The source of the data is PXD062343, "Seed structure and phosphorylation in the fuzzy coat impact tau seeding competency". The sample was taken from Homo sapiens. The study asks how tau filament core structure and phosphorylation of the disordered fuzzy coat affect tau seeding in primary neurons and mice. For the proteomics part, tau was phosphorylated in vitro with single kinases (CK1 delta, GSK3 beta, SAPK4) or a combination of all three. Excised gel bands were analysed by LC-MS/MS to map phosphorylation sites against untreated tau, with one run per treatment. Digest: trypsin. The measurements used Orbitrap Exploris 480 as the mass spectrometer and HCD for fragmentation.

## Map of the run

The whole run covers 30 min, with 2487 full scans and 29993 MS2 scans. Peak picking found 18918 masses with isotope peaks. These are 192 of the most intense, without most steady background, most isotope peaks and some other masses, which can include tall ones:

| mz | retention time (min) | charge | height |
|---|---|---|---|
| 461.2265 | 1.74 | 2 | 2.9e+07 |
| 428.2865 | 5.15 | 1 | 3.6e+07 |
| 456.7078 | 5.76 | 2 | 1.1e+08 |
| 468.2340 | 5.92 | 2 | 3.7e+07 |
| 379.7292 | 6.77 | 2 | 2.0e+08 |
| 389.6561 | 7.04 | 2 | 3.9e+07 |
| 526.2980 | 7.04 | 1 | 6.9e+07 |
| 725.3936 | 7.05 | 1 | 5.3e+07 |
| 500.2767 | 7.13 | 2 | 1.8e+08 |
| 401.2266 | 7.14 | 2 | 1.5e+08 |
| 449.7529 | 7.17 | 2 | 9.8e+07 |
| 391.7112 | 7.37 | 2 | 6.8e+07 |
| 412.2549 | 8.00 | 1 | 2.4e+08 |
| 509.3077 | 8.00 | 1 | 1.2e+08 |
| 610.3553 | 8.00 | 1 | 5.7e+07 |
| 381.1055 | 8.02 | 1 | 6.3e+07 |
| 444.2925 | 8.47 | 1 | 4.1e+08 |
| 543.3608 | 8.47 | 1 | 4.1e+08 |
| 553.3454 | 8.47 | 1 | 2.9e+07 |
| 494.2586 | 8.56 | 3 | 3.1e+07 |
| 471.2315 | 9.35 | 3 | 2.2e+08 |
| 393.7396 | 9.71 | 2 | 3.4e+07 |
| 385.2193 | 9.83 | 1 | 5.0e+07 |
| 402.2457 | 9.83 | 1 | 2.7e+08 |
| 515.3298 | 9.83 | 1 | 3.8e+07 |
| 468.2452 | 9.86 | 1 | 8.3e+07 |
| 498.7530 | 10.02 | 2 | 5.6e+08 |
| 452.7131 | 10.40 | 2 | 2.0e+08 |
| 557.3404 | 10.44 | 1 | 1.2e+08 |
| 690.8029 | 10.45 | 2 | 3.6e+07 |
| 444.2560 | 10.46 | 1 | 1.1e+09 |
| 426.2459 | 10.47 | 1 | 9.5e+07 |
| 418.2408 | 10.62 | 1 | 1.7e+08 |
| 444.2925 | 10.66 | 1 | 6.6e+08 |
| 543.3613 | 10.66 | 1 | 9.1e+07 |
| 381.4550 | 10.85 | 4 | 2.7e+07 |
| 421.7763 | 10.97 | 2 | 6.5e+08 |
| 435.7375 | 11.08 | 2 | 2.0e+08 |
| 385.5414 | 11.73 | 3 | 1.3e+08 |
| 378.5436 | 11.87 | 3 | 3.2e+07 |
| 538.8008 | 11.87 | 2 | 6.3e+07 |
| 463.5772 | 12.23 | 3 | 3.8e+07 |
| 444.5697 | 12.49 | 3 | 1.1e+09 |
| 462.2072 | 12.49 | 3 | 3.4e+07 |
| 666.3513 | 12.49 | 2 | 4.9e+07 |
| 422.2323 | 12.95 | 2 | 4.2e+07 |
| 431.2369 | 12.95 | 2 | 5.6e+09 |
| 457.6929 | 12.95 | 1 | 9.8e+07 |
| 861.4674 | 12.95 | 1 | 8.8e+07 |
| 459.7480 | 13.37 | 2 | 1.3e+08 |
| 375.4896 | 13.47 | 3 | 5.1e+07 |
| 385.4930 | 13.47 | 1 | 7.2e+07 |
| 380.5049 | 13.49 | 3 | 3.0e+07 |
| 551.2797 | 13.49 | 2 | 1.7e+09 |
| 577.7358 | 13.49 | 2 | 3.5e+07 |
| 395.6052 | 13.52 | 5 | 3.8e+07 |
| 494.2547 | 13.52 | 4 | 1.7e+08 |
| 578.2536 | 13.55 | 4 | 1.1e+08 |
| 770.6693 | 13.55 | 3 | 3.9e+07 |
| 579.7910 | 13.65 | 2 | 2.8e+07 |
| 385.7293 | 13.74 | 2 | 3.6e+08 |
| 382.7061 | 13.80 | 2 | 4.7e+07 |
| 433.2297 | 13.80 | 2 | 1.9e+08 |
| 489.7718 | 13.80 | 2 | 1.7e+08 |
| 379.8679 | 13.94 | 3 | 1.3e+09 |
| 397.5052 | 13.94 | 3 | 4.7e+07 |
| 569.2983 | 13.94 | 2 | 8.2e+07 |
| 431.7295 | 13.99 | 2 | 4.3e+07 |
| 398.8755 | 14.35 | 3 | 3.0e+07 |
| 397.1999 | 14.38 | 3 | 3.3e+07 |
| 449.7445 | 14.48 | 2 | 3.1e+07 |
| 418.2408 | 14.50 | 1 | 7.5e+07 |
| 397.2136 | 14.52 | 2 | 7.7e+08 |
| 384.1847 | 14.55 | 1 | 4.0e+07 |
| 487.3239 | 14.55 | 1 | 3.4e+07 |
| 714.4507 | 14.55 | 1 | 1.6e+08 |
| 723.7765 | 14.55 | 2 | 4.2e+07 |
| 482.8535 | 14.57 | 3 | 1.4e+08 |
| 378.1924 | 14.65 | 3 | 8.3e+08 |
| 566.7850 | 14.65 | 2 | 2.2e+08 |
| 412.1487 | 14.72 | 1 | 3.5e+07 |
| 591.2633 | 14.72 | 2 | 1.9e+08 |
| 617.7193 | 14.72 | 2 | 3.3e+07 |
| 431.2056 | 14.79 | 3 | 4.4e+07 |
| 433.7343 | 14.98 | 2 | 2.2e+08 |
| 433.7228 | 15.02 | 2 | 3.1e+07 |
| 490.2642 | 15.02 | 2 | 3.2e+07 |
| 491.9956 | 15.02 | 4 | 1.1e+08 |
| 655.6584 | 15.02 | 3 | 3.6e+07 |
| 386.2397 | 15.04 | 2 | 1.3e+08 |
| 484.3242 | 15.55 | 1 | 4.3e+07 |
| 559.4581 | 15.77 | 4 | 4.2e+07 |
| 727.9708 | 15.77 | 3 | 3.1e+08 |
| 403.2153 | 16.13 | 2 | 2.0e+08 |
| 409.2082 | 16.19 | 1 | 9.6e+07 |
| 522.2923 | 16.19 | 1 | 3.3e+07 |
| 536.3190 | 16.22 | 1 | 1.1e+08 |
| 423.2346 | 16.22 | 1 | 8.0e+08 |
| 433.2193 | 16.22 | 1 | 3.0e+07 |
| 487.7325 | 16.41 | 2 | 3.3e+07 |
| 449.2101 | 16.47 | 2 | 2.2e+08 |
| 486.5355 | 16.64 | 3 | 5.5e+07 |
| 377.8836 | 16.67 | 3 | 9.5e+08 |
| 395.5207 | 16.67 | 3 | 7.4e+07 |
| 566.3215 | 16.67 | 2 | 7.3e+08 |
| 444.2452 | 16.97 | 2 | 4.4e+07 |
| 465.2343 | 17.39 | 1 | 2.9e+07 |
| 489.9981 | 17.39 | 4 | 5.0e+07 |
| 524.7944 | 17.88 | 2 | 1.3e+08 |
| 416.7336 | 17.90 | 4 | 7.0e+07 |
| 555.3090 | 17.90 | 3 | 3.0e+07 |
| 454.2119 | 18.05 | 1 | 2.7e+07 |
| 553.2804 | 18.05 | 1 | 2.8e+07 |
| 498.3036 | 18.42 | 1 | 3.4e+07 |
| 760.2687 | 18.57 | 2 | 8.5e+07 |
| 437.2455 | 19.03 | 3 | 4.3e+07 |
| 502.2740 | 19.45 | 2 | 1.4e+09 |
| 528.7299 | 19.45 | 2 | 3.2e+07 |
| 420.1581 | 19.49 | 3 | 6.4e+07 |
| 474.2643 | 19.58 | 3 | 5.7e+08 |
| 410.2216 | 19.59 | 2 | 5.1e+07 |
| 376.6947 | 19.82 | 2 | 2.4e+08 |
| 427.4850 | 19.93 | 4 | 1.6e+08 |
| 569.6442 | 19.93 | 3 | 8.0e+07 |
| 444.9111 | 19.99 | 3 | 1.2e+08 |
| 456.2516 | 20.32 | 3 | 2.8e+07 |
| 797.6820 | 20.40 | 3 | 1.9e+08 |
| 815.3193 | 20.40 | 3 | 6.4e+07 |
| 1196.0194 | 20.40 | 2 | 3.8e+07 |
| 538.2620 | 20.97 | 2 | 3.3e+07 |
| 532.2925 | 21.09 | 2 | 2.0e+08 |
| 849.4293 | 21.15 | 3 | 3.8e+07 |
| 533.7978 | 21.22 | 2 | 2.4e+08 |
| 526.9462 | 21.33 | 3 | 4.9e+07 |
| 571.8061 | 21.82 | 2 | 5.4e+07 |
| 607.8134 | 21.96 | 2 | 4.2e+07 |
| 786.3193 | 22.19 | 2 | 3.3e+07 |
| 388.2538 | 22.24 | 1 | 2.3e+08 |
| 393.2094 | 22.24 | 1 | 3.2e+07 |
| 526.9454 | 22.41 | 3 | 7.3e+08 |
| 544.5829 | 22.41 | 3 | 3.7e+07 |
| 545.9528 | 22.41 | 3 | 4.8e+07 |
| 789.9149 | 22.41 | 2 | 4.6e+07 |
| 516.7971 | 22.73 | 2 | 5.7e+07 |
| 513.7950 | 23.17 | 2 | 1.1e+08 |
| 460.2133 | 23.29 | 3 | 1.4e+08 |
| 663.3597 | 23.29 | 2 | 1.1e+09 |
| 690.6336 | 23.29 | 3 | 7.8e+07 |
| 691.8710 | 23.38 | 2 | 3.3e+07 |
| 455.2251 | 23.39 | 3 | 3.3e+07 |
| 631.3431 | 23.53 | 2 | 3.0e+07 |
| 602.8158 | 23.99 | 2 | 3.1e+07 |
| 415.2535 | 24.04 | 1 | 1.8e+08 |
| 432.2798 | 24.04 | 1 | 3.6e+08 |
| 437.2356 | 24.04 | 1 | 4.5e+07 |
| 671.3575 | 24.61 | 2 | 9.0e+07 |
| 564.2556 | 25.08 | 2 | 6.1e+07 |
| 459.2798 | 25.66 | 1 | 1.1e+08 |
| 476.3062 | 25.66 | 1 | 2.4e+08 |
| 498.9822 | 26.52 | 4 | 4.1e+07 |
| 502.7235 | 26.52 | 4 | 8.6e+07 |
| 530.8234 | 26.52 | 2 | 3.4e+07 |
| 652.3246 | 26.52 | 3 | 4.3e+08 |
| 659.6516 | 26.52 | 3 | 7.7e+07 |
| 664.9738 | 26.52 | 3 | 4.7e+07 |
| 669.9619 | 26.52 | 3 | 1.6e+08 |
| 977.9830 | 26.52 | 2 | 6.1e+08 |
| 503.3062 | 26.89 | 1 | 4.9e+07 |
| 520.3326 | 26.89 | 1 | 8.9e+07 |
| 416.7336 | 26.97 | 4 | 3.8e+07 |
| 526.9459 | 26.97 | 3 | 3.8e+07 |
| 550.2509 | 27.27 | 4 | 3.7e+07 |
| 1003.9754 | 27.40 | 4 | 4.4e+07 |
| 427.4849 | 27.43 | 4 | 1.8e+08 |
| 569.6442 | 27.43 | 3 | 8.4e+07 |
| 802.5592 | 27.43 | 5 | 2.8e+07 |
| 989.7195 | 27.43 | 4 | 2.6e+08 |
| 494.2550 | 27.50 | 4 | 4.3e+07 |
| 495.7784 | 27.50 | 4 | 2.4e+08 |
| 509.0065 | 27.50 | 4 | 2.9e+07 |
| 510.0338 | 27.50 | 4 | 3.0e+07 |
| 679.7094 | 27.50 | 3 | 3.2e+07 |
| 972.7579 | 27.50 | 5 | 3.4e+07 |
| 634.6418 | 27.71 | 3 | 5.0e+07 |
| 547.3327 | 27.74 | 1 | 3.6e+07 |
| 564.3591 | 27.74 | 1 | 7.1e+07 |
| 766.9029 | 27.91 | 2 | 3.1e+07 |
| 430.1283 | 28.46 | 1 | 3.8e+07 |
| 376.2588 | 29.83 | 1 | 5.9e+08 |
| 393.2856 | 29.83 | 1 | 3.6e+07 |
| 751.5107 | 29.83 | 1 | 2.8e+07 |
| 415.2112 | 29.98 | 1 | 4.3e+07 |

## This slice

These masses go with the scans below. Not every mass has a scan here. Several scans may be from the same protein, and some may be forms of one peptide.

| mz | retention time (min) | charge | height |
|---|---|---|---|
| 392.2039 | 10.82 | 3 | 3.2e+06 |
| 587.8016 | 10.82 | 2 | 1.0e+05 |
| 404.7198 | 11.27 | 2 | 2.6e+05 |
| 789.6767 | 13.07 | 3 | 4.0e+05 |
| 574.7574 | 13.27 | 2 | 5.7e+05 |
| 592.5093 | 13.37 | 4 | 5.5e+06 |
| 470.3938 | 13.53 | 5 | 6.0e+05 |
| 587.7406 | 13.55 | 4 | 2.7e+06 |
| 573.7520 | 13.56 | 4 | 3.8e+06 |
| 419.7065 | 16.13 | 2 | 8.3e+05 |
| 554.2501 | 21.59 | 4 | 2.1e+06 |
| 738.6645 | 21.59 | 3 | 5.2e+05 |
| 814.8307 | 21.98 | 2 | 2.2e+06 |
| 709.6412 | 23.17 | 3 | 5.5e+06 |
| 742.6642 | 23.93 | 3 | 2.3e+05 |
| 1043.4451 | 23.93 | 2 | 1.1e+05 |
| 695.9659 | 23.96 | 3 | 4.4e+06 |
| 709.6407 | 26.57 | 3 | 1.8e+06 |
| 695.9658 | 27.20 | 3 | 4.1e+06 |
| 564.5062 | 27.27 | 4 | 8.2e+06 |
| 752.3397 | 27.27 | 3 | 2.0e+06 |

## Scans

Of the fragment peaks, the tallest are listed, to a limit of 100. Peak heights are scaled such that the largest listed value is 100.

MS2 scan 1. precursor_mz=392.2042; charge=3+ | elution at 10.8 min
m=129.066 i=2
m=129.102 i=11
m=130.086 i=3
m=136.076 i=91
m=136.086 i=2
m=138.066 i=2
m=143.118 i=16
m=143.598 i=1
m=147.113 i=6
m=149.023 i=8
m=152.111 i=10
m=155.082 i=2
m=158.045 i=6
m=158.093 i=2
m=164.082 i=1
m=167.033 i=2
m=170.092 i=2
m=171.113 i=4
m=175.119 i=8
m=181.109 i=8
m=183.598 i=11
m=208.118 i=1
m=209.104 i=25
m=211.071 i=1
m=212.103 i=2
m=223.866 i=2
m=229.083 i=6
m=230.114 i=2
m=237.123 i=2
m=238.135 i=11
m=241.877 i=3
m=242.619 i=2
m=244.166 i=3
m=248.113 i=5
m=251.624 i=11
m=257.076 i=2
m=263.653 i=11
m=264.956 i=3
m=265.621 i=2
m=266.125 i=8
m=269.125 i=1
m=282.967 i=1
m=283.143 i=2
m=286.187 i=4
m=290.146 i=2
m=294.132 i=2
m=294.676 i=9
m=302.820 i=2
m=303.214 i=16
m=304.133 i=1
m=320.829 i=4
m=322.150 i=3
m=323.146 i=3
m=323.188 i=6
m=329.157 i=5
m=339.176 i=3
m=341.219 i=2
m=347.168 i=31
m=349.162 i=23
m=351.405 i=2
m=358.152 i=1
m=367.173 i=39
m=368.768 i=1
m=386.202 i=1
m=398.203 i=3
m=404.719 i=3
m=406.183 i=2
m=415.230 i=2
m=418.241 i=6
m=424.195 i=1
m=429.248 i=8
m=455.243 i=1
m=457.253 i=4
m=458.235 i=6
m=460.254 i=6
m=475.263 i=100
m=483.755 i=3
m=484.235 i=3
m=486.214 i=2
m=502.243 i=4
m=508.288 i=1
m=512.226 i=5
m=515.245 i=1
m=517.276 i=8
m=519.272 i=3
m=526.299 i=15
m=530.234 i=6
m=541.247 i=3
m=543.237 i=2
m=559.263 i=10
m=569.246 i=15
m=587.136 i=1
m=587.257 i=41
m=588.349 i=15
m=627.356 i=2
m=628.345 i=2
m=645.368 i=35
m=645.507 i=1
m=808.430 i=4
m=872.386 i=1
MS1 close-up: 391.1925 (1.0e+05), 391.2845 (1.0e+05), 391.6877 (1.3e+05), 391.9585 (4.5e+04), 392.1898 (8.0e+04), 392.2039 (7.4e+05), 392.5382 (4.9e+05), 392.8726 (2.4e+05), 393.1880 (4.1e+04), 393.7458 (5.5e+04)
Putative peptide: HAGTYGLGDRK, 99%
Protein: Microtubule-associated protein tau (MAPT, P10636)
Labelled peaks: 147.113 is y1, 303.214 is y2, 152.111 is y2++, 418.241 is y3, 475.263 is y4, 238.135 is y4++, 588.349 is y5, 294.676 is y5++, 645.368 is y6, 323.188 is y6++, 808.430 is y7, 404.719 is y7++, 455.243 is y8++, 483.755 is y9++, 519.272 is y10++, 209.104 is b2, 266.125 is b3, 367.173 is b4, 530.234 is b5, 265.621 is b5++, 587.257 is b6, 294.132 is b6++, 872.386 is b9, 129.102 is y1-H2O, 130.086 is y1-NH3, 286.187 is y2-NH3, 143.598 is y2-NH3++, 457.253 is y4-H2O, 458.235 is y4-NH3, 627.356 is y6-H2O, 628.345 is y6-NH3, 248.113 is b3-H2O, 349.162 is b4-H2O, 512.226 is b5-H2O, 569.246 is b6-H2O, 181.109 is a2, 339.176 is a4, 502.243 is a5, 559.263 is a6, 386.202 is p-H2O+++, 129.066 is AG internal, 143.118 is GL-CO internal, 171.113 is GL internal, 212.103 is AGT-H2O internal, 230.114 is AGT internal, 329.157 is GDR internal, 136.076 is imm(Y)

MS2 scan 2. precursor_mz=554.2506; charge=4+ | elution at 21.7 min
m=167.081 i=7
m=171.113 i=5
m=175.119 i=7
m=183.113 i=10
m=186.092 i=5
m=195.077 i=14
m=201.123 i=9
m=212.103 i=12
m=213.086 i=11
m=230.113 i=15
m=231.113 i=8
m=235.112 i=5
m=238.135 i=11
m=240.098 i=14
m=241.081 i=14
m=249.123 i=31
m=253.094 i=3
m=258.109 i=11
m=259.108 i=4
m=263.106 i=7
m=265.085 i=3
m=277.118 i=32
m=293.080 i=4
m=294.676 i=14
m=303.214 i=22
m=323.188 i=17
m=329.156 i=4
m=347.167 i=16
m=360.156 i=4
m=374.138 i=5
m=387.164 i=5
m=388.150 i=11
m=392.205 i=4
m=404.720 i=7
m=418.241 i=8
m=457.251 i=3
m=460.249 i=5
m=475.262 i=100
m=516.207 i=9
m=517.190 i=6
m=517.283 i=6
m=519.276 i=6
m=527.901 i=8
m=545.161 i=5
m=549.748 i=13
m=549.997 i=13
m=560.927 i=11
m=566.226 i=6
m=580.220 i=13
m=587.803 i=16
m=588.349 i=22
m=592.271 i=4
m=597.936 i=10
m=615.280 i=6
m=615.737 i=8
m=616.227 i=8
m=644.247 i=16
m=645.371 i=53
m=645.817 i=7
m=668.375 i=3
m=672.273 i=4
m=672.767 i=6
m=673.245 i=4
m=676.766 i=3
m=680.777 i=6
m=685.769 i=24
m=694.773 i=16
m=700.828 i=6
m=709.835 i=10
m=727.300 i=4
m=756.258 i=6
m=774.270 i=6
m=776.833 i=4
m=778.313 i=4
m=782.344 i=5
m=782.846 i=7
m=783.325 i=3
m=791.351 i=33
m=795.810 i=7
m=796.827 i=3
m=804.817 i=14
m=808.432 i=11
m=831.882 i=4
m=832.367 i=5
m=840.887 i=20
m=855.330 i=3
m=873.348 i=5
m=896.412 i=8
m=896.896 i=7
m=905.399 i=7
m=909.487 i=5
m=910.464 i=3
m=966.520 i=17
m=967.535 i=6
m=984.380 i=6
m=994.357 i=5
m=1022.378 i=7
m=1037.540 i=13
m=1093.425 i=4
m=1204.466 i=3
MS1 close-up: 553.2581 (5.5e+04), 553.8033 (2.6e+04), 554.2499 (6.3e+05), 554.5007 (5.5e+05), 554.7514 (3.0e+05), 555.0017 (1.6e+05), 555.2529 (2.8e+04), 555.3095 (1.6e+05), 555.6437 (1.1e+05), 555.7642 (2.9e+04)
Compared with scan 1, the neutral mass is about 1039.38 Da heavier. The peaks in common include scan 1's y4++, y5, y5++, y6, y6++, y7, y7++ and y10++.
Putative peptide: QEFEVM[+31.9898]EDHAGTYGLGDRK, 90%
Protein: Microtubule-associated protein tau (MAPT, P10636)
Labelled peaks: 303.214 is y2, 418.241 is y3, 475.262 is y4, 238.135 is y4++, 588.349 is y5, 294.676 is y5++, 645.371 is y6, 323.188 is y6++, 808.432 is y7, 404.720 is y7++, 909.487 is y8, 1037.540 is y10, 519.276 is y10++, 587.803 is y11++, 392.205 is y11+++, 709.835 is y13++, 791.351 is y14++, 527.901 is y14+++, 840.887 is y15++, 560.927 is y15+++, 905.399 is y16++, 258.109 is b2, 457.251 is y4-H2O, 700.828 is y13-H2O++, 782.344 is y14-H2O++, 782.846 is y14-NH3++, 831.882 is y15-H2O++, 832.367 is y15-NH3++, 896.412 is y16-H2O++, 896.896 is y16-NH3++, 240.098 is b2-H2O, 241.081 is b2-NH3, 387.164 is b3-H2O, 388.150 is b3-NH3, 516.207 is b4-H2O, 517.190 is b4-NH3, 615.280 is b5-H2O, 778.313 is b6-H2O, 1022.378 is b8-H2O, 580.220 is b9-H2O++, 615.737 is b10-H2O++, 616.227 is b10-NH3++, 644.247 is b11-H2O++, 694.773 is b12-H2O++, 804.817 is b14-H2O++, 230.113 is a2, 549.748 is p-H2O++++, 549.997 is p-NH3++++, 171.113 is GL internal, 235.112 is VM[+31.9898]-CO internal, 249.123 is EF-CO internal, 253.094 is DH internal, 259.108 is EF-H2O internal, 263.106 is VM[+31.9898] internal, 265.085 is M[+31.9898]E-CO internal, 277.118 is EF internal, 293.080 is M[+31.9898]E internal, 329.156 is GDR internal

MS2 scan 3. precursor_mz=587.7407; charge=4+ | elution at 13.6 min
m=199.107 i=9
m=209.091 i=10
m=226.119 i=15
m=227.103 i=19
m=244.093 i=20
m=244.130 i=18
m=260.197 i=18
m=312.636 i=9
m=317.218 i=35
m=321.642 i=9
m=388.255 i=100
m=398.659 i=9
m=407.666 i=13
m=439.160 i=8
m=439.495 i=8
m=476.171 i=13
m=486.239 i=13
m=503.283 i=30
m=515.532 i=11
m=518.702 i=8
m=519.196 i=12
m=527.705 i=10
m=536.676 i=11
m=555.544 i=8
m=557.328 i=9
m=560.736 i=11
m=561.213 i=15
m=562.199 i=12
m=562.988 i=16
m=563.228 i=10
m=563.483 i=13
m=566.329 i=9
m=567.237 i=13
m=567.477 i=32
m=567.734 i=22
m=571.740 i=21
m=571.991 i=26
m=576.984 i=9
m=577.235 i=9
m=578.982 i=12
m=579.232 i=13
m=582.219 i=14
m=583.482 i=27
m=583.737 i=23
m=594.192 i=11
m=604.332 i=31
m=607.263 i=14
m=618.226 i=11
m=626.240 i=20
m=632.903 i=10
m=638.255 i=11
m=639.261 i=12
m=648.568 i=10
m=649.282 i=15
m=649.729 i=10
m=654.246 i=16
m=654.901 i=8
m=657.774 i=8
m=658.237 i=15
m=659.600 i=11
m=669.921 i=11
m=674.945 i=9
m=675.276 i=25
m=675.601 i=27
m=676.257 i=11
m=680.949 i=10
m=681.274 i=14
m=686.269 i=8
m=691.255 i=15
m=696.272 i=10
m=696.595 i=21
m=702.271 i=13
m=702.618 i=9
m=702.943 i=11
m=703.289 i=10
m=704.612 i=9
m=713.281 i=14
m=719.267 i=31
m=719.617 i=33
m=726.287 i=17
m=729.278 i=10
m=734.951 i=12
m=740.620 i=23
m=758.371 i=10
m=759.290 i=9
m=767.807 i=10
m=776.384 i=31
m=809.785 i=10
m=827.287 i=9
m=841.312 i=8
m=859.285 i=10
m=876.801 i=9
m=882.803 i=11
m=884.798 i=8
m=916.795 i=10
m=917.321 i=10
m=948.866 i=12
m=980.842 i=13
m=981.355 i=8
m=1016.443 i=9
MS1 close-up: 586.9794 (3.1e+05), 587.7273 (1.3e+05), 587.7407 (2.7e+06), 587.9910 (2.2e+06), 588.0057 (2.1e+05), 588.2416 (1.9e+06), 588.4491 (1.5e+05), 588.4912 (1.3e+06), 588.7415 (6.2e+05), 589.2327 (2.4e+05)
Putative peptide: KDQGGYTM[+15.9949]HQDQEGDTDAGLK and a calcium ion in place of two protons (+37.947 Da), position not fixed by the fragments, 90%
Protein: Microtubule-associated protein tau (MAPT, P10636)
Labelled peaks: 260.197 is y2, 317.218 is y3, 388.255 is y4, 503.283 is y5, 604.332 is y6, 407.666 is y8++, 726.287 is y13++, 659.600 is y18+++, 702.271 is y19+++, 740.620 is y20+++, 244.130 is b2, 486.239 is b5, 649.282 is b6, 639.261 is b11++, 703.289 is b12++, 767.807 is b13++, 582.219 is b15+++, 980.842 is b17++, 654.246 is b17+++, 398.659 is y8-H2O++, 527.705 is y10-NH3++, 841.312 is y15-H2O++, 226.119 is b2-H2O, 227.103 is b2-NH3, 1016.443 is b9-H2O, 759.290 is b13-NH3++, 571.740 is p-CH4SO++++, 583.482 is p-NH3++++, 244.093 is DAG internal, 571.991 is p-CH4SO++++ iso1, 583.737 is p-NH3++++ iso1

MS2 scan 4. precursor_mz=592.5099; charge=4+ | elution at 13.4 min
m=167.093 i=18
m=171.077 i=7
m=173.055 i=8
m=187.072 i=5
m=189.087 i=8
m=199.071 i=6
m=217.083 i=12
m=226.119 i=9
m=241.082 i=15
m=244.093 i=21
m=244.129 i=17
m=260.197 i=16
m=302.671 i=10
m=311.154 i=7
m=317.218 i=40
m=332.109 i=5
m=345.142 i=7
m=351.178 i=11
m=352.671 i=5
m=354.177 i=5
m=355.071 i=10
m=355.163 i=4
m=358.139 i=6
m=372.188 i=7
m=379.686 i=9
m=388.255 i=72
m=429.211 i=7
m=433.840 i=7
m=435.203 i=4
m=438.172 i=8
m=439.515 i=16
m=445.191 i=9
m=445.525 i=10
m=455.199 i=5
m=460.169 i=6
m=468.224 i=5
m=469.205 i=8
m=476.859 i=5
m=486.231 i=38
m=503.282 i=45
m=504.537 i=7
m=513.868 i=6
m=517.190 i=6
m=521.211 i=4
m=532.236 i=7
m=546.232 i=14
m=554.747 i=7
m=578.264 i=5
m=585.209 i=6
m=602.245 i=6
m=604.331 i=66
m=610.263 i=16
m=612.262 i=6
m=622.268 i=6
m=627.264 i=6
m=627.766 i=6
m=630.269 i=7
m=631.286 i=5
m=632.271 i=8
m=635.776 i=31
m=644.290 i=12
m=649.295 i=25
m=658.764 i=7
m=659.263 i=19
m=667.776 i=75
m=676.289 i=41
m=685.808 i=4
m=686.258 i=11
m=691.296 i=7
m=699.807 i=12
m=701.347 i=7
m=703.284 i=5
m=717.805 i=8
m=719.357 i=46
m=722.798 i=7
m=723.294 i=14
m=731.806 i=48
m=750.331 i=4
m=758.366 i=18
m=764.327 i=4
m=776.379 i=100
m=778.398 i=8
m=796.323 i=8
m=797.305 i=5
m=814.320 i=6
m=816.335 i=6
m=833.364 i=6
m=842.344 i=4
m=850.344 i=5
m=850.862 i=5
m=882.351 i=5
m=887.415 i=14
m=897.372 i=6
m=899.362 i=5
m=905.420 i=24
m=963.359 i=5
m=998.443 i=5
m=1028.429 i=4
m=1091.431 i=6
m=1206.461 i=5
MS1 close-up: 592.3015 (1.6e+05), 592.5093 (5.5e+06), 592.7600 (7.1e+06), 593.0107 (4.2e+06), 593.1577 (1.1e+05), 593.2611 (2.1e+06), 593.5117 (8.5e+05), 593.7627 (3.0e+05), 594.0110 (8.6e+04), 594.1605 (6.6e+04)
Relative to scan 3, this peptide measures about 19.08 Da heavier. Recurring here: scan 3's b2, b5, b6, y2, y3, y4, y5 and y6.
Putative peptide: KDQGGYTM[+15.9949]H[+57.0215]QDQEGDTDAGLK, 90%
Protein: Microtubule-associated protein tau (MAPT, P10636)
Labelled peaks: 260.197 is y2, 317.218 is y3, 388.255 is y4, 503.282 is y5, 604.331 is y6, 302.671 is y6++, 719.357 is y7, 776.379 is y8, 905.420 is y9, 244.129 is b2, 372.188 is b3, 429.211 is b4, 486.231 is b5, 649.295 is b6, 897.372 is b8, 546.232 is b9++, 610.263 is b10++, 667.776 is b11++, 445.525 is b11+++, 731.806 is b12++, 796.323 is b13++, 882.351 is b15++, 703.284 is b19+++, 701.347 is y7-H2O, 351.178 is y7-H2O++, 758.366 is y8-H2O, 379.686 is y8-H2O++, 887.415 is y9-H2O, 630.269 is y12-NH3++, 850.862 is y15-H2O++, 226.119 is b2-H2O, 354.177 is b3-H2O, 355.163 is b3-NH3, 468.224 is b5-H2O, 469.205 is b5-NH3, 631.286 is b6-H2O, 632.271 is b6-NH3, 658.764 is b11-H2O++, 659.263 is b11-NH3++, 722.798 is b12-H2O++, 723.294 is b12-NH3++, 173.055 is GD internal, 187.072 is EG internal, 189.087 is DT-CO internal, 199.071 is DT-H2O internal, 217.083 is DT internal, 244.093 is DQ internal, 332.109 is DTD internal, 345.142 is TDAG internal, 358.139 is DQGG internal, 438.172 is H[+57.0215]QD internal, 585.209 is M[+15.9949]H[+57.0215]QD internal

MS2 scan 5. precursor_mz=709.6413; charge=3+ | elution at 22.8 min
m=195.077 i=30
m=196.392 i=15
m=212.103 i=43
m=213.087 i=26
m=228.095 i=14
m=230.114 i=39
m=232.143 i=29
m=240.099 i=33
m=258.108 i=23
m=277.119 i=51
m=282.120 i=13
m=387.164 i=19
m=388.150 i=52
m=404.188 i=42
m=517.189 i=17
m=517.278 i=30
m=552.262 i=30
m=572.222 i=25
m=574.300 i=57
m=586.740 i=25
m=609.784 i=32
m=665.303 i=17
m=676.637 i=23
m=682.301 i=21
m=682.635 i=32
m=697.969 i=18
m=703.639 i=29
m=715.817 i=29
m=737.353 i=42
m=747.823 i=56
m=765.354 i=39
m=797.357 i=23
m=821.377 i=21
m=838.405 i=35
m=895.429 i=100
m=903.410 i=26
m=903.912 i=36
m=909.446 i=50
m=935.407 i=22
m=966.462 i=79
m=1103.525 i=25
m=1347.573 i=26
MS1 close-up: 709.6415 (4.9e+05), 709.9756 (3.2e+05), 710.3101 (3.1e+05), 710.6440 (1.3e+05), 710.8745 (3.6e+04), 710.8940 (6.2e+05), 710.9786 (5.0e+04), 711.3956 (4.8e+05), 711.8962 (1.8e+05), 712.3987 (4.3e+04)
Relative to scan 2, the neutral mass is about 87.07 Da lighter. The peaks in common include scan 2's b2. Moved by the same mass, divided by the ion's charge: scan 2's y14++ to 747.823 (y13++ here), y15++ to 797.357 (y14++ here).
Putative peptide: QEFEVM[+15.9949]EDHAGTYGLGD[+57.0215]R, 65%; alternatively other, 35%
Protein: Microtubule-associated protein tau (MAPT, P10636), if the peptide is right
Labelled peaks: 404.188 is y3, 517.278 is y4, 574.300 is y5, 737.353 is y6, 838.405 is y7, 895.429 is y8, 966.462 is y9, 1103.525 is y10, 552.262 is y10++, 609.784 is y11++, 1347.573 is y12, 747.823 is y13++, 797.357 is y14++, 935.407 is y16++, 258.108 is b2, 821.377 is y7-NH3, 665.303 is y12-H2O++, 715.817 is y13-CH4SO++, 765.354 is y14-CH4SO++, 903.410 is y16-CH4SO++, 240.099 is b2-H2O, 387.164 is b3-H2O, 388.150 is b3-NH3, 517.189 is b4-NH3, 572.222 is b9-H2O++, 230.114 is a2, 703.639 is p-H2O+++, 277.119 is EF internal, 903.912 is y16-CH4SO++ iso1

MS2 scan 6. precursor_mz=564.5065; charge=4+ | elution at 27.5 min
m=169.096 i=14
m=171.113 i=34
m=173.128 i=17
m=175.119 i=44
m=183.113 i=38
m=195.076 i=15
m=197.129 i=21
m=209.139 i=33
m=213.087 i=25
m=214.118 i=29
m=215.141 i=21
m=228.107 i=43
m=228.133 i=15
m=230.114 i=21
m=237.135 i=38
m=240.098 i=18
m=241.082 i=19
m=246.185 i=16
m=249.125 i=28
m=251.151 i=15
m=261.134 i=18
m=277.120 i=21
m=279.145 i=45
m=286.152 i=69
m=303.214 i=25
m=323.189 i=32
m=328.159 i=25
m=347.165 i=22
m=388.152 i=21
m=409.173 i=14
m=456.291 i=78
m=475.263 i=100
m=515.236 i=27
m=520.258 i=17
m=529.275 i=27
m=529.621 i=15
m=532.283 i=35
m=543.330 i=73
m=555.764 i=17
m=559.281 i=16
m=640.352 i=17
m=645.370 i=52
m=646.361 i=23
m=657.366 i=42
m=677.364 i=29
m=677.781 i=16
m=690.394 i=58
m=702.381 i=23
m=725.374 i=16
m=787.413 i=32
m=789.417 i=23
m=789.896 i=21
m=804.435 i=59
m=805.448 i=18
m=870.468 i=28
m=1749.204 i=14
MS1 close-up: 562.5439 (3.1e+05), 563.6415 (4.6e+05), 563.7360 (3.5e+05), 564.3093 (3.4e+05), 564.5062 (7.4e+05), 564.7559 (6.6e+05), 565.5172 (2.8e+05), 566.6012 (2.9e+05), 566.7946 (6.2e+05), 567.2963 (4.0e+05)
Putative peptide: QEFEVM[+15.9949]EDHAGTYGLGD[+57.0215]RK, 15%; alternatively QEFEVM[+15.9949]ED[+57.0215]HAGTYGLGDRK, 5%; alternatively QEFEVM[+15.9949]EDH[+57.0215]AGTYGLGDRK, 5%; alternatively other, 75%
Positional isomers that this scan does not fully resolve.
Protein: Microtubule-associated protein tau (MAPT, P10636), if the peptide is right
Labelled peaks under the best match: 303.214 is y2, 475.263 is y3, 532.283 is y4, 645.370 is y5, 323.189 is y5++, 702.381 is y6, 240.098 is b2-H2O, 241.082 is b2-NH3, 388.152 is b3-NH3, 230.114 is a2, 228.133 is GLG internal

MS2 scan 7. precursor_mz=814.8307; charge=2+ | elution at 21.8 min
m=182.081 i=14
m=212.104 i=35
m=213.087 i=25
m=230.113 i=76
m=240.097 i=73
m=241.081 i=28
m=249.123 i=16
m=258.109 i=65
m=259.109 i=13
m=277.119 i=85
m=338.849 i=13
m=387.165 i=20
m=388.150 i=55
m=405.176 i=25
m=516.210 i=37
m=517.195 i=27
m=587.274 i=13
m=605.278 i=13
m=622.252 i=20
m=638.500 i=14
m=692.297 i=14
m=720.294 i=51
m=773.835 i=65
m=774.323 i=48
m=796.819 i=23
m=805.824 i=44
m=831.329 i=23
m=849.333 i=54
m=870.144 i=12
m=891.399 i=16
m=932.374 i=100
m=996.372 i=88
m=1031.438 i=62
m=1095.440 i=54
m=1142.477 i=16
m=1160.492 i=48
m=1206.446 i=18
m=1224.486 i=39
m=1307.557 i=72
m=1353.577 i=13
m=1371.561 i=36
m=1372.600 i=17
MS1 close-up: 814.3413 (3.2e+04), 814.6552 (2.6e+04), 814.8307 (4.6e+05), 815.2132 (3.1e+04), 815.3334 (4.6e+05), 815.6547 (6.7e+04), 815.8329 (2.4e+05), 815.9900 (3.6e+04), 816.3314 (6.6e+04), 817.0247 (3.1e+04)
Putative peptide: QEFEVM[+15.9949]EDHAGTYG, 99%
Protein: Microtubule-associated protein tau (MAPT, P10636)
Labelled peaks: 720.294 is y7, 849.333 is y8, 996.372 is y9, 1095.440 is y10, 1224.486 is y11, 1371.561 is y12, 258.109 is b2, 405.176 is b3, 831.329 is y8-H2O, 932.374 is y9-CH4SO, 1031.438 is y10-CH4SO, 1160.492 is y11-CH4SO, 1307.557 is y12-CH4SO, 240.097 is b2-H2O, 241.081 is b2-NH3, 387.165 is b3-H2O, 388.150 is b3-NH3, 516.210 is b4-H2O, 517.195 is b4-NH3, 230.113 is a2, 805.824 is p-H2O++, 249.123 is EF-CO internal, 259.109 is EF-H2O internal, 277.119 is EF internal

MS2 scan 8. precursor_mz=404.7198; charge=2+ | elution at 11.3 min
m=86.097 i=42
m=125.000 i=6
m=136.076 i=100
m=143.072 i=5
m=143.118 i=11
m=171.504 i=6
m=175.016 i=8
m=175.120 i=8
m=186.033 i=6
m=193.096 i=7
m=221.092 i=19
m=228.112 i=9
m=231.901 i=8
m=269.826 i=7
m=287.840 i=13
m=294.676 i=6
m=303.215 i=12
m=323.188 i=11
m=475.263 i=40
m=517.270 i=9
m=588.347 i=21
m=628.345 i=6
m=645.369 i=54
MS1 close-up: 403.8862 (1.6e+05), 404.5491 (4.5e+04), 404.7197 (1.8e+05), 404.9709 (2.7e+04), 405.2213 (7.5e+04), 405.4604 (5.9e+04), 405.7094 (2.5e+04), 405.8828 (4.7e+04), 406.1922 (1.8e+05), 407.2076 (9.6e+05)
Against scan 1, the neutral mass is about 366.17 Da lighter. The peaks in common include that scan's y2, y4, y5, y5++, y6 and y6++. Moved by the same mass: that scan's b6 to 221.092 (b2 here).
Putative peptide: YGLGDRK, 95%
Protein: Microtubule-associated protein tau (MAPT, P10636)
Labelled peaks: 303.215 is y2, 475.263 is y4, 588.347 is y5, 294.676 is y5++, 645.369 is y6, 323.188 is y6++, 221.092 is b2, 628.345 is y6-NH3, 193.096 is a2, 86.097 is imm(L/I), 136.076 is imm(Y)

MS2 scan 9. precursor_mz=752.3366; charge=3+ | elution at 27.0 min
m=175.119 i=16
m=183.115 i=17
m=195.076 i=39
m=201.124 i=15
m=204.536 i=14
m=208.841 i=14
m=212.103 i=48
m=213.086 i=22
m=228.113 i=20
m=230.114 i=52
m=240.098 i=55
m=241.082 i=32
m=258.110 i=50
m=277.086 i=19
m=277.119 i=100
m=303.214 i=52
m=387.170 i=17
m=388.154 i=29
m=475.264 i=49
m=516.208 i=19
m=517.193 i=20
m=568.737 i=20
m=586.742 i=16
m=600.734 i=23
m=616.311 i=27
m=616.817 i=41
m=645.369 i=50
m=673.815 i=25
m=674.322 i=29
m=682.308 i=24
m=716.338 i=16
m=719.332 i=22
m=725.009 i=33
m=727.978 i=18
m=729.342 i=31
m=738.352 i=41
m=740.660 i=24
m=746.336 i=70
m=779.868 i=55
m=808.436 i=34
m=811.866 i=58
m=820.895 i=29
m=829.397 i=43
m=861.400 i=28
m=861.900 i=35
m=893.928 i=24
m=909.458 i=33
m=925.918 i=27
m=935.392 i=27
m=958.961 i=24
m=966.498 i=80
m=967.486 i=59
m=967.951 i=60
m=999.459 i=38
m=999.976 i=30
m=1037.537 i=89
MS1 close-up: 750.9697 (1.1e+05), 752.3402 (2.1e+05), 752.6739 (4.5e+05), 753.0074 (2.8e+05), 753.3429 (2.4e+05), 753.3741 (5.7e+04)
Relative to scan 2, the neutral mass is about 41.01 Da heavier. Shared peaks include scan 2's b2, y2, y4, y6, y7 and y10. Shifted by that mass, divided by the ion's charge: scan 2's y14++ to 811.866, y15++ to 861.400, y16++ to 925.918.
Putative peptide: QEFEVM[+15.9949]EDH[+57.0215]AGTYGLGDRK, 85%; alternatively other, 15%
Protein: Microtubule-associated protein tau (MAPT, P10636)
Labelled peaks: 303.214 is y2, 475.264 is y4, 645.369 is y6, 808.436 is y7, 966.498 is y9, 1037.537 is y10, 616.311 is y11++, 673.815 is y12++, 738.352 is y13++, 811.866 is y14++, 861.400 is y15++, 925.918 is y16++, 999.459 is y17++, 258.110 is b2, 729.342 is y13-H2O++, 779.868 is y14-CH4SO++, 829.397 is y15-CH4SO++, 893.928 is y16-CH4SO++, 240.098 is b2-H2O, 241.082 is b2-NH3, 387.170 is b3-H2O, 388.154 is b3-NH3, 516.208 is b4-H2O, 517.193 is b4-NH3, 600.734 is b9-H2O++, 230.114 is a2, 746.336 is p-H2O+++, 277.086 is M[+15.9949]E internal, 277.119 is EF internal, 674.322 is y12++ iso1, 861.900 is y15++ iso1

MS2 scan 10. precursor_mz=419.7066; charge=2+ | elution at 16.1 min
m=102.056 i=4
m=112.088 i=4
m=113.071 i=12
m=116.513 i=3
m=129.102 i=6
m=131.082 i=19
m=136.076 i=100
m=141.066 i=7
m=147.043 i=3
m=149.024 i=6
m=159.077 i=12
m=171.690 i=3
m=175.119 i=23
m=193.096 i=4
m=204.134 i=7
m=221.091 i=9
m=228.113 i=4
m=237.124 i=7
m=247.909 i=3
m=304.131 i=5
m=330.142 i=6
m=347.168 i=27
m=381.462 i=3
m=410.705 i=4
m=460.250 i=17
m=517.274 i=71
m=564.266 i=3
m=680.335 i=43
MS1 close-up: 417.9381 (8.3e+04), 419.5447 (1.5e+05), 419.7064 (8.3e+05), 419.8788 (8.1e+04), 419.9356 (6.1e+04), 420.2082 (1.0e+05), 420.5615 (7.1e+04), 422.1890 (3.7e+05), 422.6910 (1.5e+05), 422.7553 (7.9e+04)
Putative peptide: GTYGLGDR, 99%
Protein: Microtubule-associated protein tau (MAPT, P10636)
Labelled peaks: 175.119 is y1, 347.168 is y3, 460.250 is y4, 517.274 is y5, 680.335 is y6, 159.077 is b2, 330.142 is y3-NH3, 141.066 is b2-H2O, 304.131 is b3-H2O, 131.082 is a2, 410.705 is p-H2O++, 193.096 is YG-CO internal, 221.091 is YG internal, 112.088 is imm(R-NH3), 136.076 is imm(Y)

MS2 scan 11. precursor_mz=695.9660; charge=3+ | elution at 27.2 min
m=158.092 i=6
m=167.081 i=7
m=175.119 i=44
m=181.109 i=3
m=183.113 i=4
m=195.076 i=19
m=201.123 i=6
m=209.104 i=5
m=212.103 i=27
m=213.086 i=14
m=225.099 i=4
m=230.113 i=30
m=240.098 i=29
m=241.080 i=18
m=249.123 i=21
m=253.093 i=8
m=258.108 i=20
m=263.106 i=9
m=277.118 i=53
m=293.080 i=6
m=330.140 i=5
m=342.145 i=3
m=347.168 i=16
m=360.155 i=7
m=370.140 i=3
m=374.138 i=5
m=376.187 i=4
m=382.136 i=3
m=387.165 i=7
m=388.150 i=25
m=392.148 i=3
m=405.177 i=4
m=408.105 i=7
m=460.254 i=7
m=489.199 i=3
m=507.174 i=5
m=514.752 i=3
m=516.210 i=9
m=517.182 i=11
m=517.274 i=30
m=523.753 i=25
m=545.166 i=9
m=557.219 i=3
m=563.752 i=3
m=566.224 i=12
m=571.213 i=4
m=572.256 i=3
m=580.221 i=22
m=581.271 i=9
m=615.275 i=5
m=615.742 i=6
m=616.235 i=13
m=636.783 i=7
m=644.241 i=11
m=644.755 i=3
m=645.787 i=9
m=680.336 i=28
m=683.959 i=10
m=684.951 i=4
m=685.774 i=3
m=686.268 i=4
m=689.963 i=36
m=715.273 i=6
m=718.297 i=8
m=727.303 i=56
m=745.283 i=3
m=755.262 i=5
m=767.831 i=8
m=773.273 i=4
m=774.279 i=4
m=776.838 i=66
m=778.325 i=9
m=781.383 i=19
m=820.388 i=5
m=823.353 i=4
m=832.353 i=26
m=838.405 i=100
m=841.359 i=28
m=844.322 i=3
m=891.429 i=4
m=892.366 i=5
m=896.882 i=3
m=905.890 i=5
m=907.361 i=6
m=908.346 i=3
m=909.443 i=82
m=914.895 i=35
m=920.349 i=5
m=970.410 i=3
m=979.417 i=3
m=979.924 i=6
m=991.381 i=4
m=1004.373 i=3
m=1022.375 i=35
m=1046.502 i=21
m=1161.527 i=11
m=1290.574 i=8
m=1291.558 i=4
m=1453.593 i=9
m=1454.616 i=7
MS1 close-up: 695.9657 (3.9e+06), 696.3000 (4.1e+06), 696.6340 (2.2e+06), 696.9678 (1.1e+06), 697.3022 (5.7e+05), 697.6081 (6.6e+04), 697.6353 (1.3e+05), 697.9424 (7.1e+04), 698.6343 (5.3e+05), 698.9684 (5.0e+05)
Compared with scan 2, this peptide measures about 128.10 Da lighter. The peaks in common include scan 2's b2. Shifted by that mass: scan 2's y2 to 175.119 (y1 here), y4 to 347.168 (y3 here), y5 to 460.254 (y4 here), y6 to 517.274 (y5 here), y7 to 680.336 (y6 here).
Putative peptide: QEFEVM[+31.9898]EDHAGTYGLGDR, 90%
Protein: Microtubule-associated protein tau (MAPT, P10636)
Labelled peaks: 175.119 is y1, 347.168 is y3, 460.254 is y4, 517.274 is y5, 680.336 is y6, 781.383 is y7, 838.405 is y8, 909.443 is y9, 1046.502 is y10, 523.753 is y10++, 1161.527 is y11, 581.271 is y11++, 1290.574 is y12, 645.787 is y12++, 1453.593 is y13, 727.303 is y13++, 776.838 is y14++, 841.359 is y15++, 914.895 is y16++, 979.417 is y17++, 258.108 is b2, 405.177 is b3, 158.092 is y1-NH3, 330.140 is y3-NH3, 820.388 is y8-H2O, 891.429 is y9-H2O, 514.752 is y10-H2O++, 636.783 is y12-H2O++, 718.297 is y13-H2O++, 767.831 is y14-H2O++, 832.353 is y15-H2O++, 905.890 is y16-H2O++, 970.410 is y17-H2O++, 240.098 is b2-H2O, 241.080 is b2-NH3, 387.165 is b3-H2O, 388.150 is b3-NH3, 516.210 is b4-H2O, 615.275 is b5-H2O, 1022.375 is b8-H2O, 580.221 is b9-H2O++, 615.742 is b10-H2O++, 616.235 is b10-NH3++, 230.113 is a2, 689.963 is p-H2O+++, 181.109 is HA-CO internal, 209.104 is HA internal, 225.099 is DH-CO internal, 249.123 is EF-CO internal, 253.093 is DH internal, 263.106 is VM[+31.9898] internal, 277.118 is EF internal, 293.080 is M[+31.9898]E internal, 374.138 is EVM[+31.9898]-H2O internal, 376.187 is FEV internal, 382.136 is EDH internal, 392.148 is EVM[+31.9898] internal, 408.105 is M[+31.9898]ED internal, 507.174 is VM[+31.9898]ED internal, 545.166 is M[+31.9898]EDH internal, 979.924 is y17++ iso1

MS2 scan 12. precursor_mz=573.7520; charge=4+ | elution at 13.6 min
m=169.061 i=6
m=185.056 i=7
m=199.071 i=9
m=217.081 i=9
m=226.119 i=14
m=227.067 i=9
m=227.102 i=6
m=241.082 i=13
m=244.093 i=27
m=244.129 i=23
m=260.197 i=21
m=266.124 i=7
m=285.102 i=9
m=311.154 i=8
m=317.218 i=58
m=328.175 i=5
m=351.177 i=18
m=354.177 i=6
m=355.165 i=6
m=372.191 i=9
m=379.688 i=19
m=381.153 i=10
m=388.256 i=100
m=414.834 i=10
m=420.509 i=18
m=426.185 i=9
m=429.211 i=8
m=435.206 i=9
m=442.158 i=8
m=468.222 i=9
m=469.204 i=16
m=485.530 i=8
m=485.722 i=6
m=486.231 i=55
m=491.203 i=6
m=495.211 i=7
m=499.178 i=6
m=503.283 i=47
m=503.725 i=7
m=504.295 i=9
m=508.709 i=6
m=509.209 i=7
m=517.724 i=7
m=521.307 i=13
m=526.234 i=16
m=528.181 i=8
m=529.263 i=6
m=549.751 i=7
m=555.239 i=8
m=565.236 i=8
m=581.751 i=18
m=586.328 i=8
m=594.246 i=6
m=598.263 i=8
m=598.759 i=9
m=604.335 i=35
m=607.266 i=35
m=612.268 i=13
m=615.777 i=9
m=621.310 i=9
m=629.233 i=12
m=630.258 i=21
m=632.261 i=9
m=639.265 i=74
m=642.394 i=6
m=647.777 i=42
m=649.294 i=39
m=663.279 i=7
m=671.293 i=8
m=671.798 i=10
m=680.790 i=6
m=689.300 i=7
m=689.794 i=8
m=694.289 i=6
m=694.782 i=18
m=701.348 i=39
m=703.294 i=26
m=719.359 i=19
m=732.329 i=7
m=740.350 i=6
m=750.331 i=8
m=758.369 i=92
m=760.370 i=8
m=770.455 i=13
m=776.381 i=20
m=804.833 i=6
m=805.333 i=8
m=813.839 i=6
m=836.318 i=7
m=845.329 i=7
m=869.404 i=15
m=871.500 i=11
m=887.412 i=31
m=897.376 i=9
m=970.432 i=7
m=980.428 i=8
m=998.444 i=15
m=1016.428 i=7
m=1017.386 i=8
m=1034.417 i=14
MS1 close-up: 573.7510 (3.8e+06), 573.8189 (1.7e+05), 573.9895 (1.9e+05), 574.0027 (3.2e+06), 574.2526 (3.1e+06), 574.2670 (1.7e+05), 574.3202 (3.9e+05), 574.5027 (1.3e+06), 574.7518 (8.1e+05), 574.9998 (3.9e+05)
Putative peptide: no peptide assigned

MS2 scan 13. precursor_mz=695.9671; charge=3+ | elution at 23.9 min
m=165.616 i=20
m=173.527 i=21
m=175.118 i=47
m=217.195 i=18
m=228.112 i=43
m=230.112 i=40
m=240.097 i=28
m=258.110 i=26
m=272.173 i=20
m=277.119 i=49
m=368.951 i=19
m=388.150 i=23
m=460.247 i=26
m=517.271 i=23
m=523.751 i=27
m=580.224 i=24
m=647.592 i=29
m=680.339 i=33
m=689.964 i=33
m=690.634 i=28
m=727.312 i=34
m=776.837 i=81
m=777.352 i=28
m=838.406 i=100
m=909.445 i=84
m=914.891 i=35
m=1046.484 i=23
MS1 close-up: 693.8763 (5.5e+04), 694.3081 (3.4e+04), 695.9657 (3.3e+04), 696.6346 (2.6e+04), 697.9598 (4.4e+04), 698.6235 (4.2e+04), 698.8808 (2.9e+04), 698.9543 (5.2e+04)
The same precursor as scan 11, but 3 min earlier. Recurring here: scan 11's y6, y8, y9, y10, y10++, y13++, y14++ and y16++.
Putative peptide: QEFEVM[+31.9898]EDHAGTYGLGDR, 85%; alternatively other, 15%
Protein: Microtubule-associated protein tau (MAPT, P10636)
Labelled peaks: 175.118 is y1, 460.247 is y4, 517.271 is y5, 680.339 is y6, 838.406 is y8, 909.445 is y9, 1046.484 is y10, 523.751 is y10++, 727.312 is y13++, 776.837 is y14++, 914.891 is y16++, 258.110 is b2, 240.097 is b2-H2O, 388.150 is b3-NH3, 580.224 is b9-H2O++, 230.112 is a2, 689.964 is p-H2O+++, 277.119 is EF internal

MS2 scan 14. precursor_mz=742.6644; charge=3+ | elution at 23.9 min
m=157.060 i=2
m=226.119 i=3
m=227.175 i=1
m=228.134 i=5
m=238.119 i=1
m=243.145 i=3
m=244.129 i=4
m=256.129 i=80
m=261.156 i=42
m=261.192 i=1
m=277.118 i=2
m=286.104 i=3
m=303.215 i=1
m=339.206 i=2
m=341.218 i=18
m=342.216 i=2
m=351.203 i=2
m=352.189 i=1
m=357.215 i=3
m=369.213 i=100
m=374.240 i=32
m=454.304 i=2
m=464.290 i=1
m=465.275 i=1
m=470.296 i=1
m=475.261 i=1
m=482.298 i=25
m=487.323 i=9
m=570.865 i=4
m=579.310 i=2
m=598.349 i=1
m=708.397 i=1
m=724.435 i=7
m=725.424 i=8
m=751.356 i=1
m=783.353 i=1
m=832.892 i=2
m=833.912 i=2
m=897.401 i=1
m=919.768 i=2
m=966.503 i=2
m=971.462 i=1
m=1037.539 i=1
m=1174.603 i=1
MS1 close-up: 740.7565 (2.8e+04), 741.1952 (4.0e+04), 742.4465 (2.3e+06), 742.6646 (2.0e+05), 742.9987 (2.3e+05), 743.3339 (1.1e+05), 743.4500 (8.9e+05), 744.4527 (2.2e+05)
Putative peptide: [+27.9949]-QEFEVM[+15.9949]EDHAGTYGLGDRK, 40%; alternatively other, 60%
Protein: Microtubule-associated protein tau (MAPT, P10636), if the peptide is right
Labelled peaks: 303.215 is y2, 475.261 is y4, 966.503 is y9, 1037.539 is y10, 1174.603 is y11, 783.353 is y14++, 832.892 is y15++, 897.401 is y16++, 157.060 is b1, 286.104 is b2, 751.356 is y14-CH4SO++

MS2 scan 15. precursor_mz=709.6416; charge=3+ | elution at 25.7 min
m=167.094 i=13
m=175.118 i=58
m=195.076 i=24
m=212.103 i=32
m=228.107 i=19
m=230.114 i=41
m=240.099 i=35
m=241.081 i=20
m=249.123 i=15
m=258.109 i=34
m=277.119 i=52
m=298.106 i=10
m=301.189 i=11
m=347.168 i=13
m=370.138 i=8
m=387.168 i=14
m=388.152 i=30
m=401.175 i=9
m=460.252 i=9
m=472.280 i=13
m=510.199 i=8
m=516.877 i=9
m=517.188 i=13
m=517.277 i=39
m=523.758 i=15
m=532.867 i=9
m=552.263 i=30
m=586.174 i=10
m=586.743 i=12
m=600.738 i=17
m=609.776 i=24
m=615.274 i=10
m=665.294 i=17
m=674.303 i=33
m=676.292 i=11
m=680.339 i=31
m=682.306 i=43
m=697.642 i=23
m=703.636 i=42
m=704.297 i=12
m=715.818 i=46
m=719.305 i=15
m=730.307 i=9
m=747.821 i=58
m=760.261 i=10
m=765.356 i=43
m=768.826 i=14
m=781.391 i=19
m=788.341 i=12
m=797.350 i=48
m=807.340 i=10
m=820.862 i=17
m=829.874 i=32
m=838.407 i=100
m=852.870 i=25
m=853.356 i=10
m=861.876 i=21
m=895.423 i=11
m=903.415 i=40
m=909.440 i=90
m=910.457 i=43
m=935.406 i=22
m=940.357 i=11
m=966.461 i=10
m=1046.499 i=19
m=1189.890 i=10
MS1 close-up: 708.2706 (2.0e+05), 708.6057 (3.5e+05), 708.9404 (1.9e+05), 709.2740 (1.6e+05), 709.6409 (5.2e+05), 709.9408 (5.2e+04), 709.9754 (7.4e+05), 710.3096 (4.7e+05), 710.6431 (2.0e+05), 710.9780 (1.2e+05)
Relative to scan 9, the neutral mass is about 128.08 Da lighter. The peaks in common include scan 9's b2. Shifted by that mass, divided by the ion's charge: that scan's y6 to 517.277 (y5 here), y7 to 680.339 (y6 here), y9 to 838.407 (y8 here), y10 to 909.440 (y9 here), y12++ to 609.776 (y11++ here).
Putative peptide: QEFEVM[+15.9949]ED[+57.0215]HAGTYGLGDR, 70%; alternatively QEFEVM[+15.9949]E[+57.0215]DHAGTYGLGDR, 10%; alternatively QEFEVM[+15.9949]EDH[+57.0215]AGTYGLGDR, 10%
Positional isomers that this scan does not fully resolve.
Protein: Microtubule-associated protein tau (MAPT, P10636)
Labelled peaks under the best match: 175.118 is y1, 347.168 is y3, 460.252 is y4, 517.277 is y5, 680.339 is y6, 781.391 is y7, 838.407 is y8, 909.440 is y9, 1046.499 is y10, 523.758 is y10++, 609.776 is y11++, 674.303 is y12++, 747.821 is y13++, 797.350 is y14++, 861.876 is y15++, 935.406 is y16++, 258.109 is b2, 665.294 is y12-H2O++, 715.818 is y13-CH4SO++, 765.356 is y14-CH4SO++, 788.341 is y14-H2O++, 829.874 is y15-CH4SO++, 852.870 is y15-H2O++, 853.356 is y15-NH3++, 903.415 is y16-CH4SO++, 240.099 is b2-H2O, 241.081 is b2-NH3, 387.168 is b3-H2O, 388.152 is b3-NH3, 517.188 is b4-NH3, 615.274 is b5-H2O, 600.738 is b9-H2O++, 230.114 is a2, 703.636 is p-H2O+++, 249.123 is EF-CO internal, 277.119 is EF internal, 510.199 is ED[+57.0215]HA internal

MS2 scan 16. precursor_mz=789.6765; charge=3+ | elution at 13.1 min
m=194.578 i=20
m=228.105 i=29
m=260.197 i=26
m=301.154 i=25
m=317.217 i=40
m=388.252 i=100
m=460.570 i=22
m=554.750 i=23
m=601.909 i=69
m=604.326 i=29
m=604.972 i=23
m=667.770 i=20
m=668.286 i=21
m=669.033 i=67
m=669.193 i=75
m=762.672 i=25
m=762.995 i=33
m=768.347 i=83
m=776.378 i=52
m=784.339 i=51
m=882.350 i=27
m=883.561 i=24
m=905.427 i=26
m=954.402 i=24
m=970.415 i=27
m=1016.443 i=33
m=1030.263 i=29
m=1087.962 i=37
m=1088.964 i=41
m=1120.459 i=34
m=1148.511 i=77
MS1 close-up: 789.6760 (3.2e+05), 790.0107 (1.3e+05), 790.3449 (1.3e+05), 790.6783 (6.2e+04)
Same neutral mass as scan 4, at another charge and at about the same time. A modification may sit on another residue here, which would move the fragments between the two sites. The peaks in common include scan 4's b11++, b15++, y2, y3, y4, y6, y8 and y9.
Putative peptide: [+57.0215]-KDQGGYTM[+15.9949]HQDQEGDTDAGLK, 55%; alternatively K[+57.0215]DQGGYTM[+15.9949]HQDQEGDTDAGLK, 10%; alternatively KD[+57.0215]QGGYTM[+15.9949]HQDQEGDTDAGLK, 5%; alternatively other, 30%
Positional isomers that this scan does not fully resolve.
Protein: Microtubule-associated protein tau (MAPT, P10636), if the peptide is right
Labelled peaks under the best match: 260.197 is y2, 317.217 is y3, 388.252 is y4, 604.326 is y6, 776.378 is y8, 905.427 is y9, 1148.511 is y11, 301.154 is b2, 954.402 is b8, 667.770 is b11++, 882.350 is b15++, 1016.443 is y10-NH3, 768.347 is p-CH4SO+++

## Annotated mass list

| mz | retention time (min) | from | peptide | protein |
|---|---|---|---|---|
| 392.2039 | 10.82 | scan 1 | HAGTYGLGDRK | MAPT |
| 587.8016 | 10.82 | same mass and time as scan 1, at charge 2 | HAGTYGLGDRK | MAPT |
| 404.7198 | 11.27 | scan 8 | YGLGDRK | MAPT |
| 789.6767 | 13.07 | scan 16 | [+57.0215]-KDQGGYTM[+15.9949]HQDQEGDTDAGLK (uncertain) | MAPT, if the peptide is right |
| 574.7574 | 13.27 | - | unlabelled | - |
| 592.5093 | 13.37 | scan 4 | KDQGGYTM[+15.9949]H[+57.0215]QDQEGDTDAGLK | MAPT |
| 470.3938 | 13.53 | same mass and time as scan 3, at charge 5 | KDQGGYTM[+15.9949]HQDQEGDTDAGLK and a calcium ion in place of two protons (+37.947 Da), position not fixed by the fragments | MAPT |
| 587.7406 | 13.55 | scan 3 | KDQGGYTM[+15.9949]HQDQEGDTDAGLK with a calcium ion in place of two protons (+37.947 Da); the site is not settled | MAPT |
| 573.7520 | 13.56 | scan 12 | unlabelled | - |
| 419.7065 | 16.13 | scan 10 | GTYGLGDR | MAPT |
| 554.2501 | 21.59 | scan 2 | QEFEVM[+31.9898]EDHAGTYGLGDRK | MAPT |
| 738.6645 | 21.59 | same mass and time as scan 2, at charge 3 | QEFEVM[+31.9898]EDHAGTYGLGDRK | MAPT |
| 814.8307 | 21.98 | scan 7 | QEFEVM[+15.9949]EDHAGTYG | MAPT |
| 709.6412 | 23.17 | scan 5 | QEFEVM[+15.9949]EDHAGTYGLGD[+57.0215]R (uncertain) | MAPT, if the peptide is right |
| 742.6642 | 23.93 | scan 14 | [+27.9949]-QEFEVM[+15.9949]EDHAGTYGLGDRK (only a guess) | MAPT, if the peptide is right |
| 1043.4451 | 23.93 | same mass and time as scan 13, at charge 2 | QEFEVM[+31.9898]EDHAGTYGLGDR | MAPT |
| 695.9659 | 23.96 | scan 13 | QEFEVM[+31.9898]EDHAGTYGLGDR | MAPT |
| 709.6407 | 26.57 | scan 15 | QEFEVM[+15.9949]ED[+57.0215]HAGTYGLGDR (site uncertain) | MAPT |
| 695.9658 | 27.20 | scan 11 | QEFEVM[+31.9898]EDHAGTYGLGDR | MAPT |
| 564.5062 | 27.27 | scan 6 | QEFEVM[+15.9949]EDHAGTYGLGD[+57.0215]RK (only a guess) | MAPT, if the peptide is right |
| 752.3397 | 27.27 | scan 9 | QEFEVM[+15.9949]EDH[+57.0215]AGTYGLGDRK | MAPT |

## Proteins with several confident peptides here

- Scans 1, 2, 3, 4, 7, 8, 9, 10, 11, 13 and 15: 7 peptides of Microtubule-associated protein tau (MAPT, P10636). These scans cover residues 6-44 of its 758 residues. Scans 5, 6, 14 and 16 may belong here too.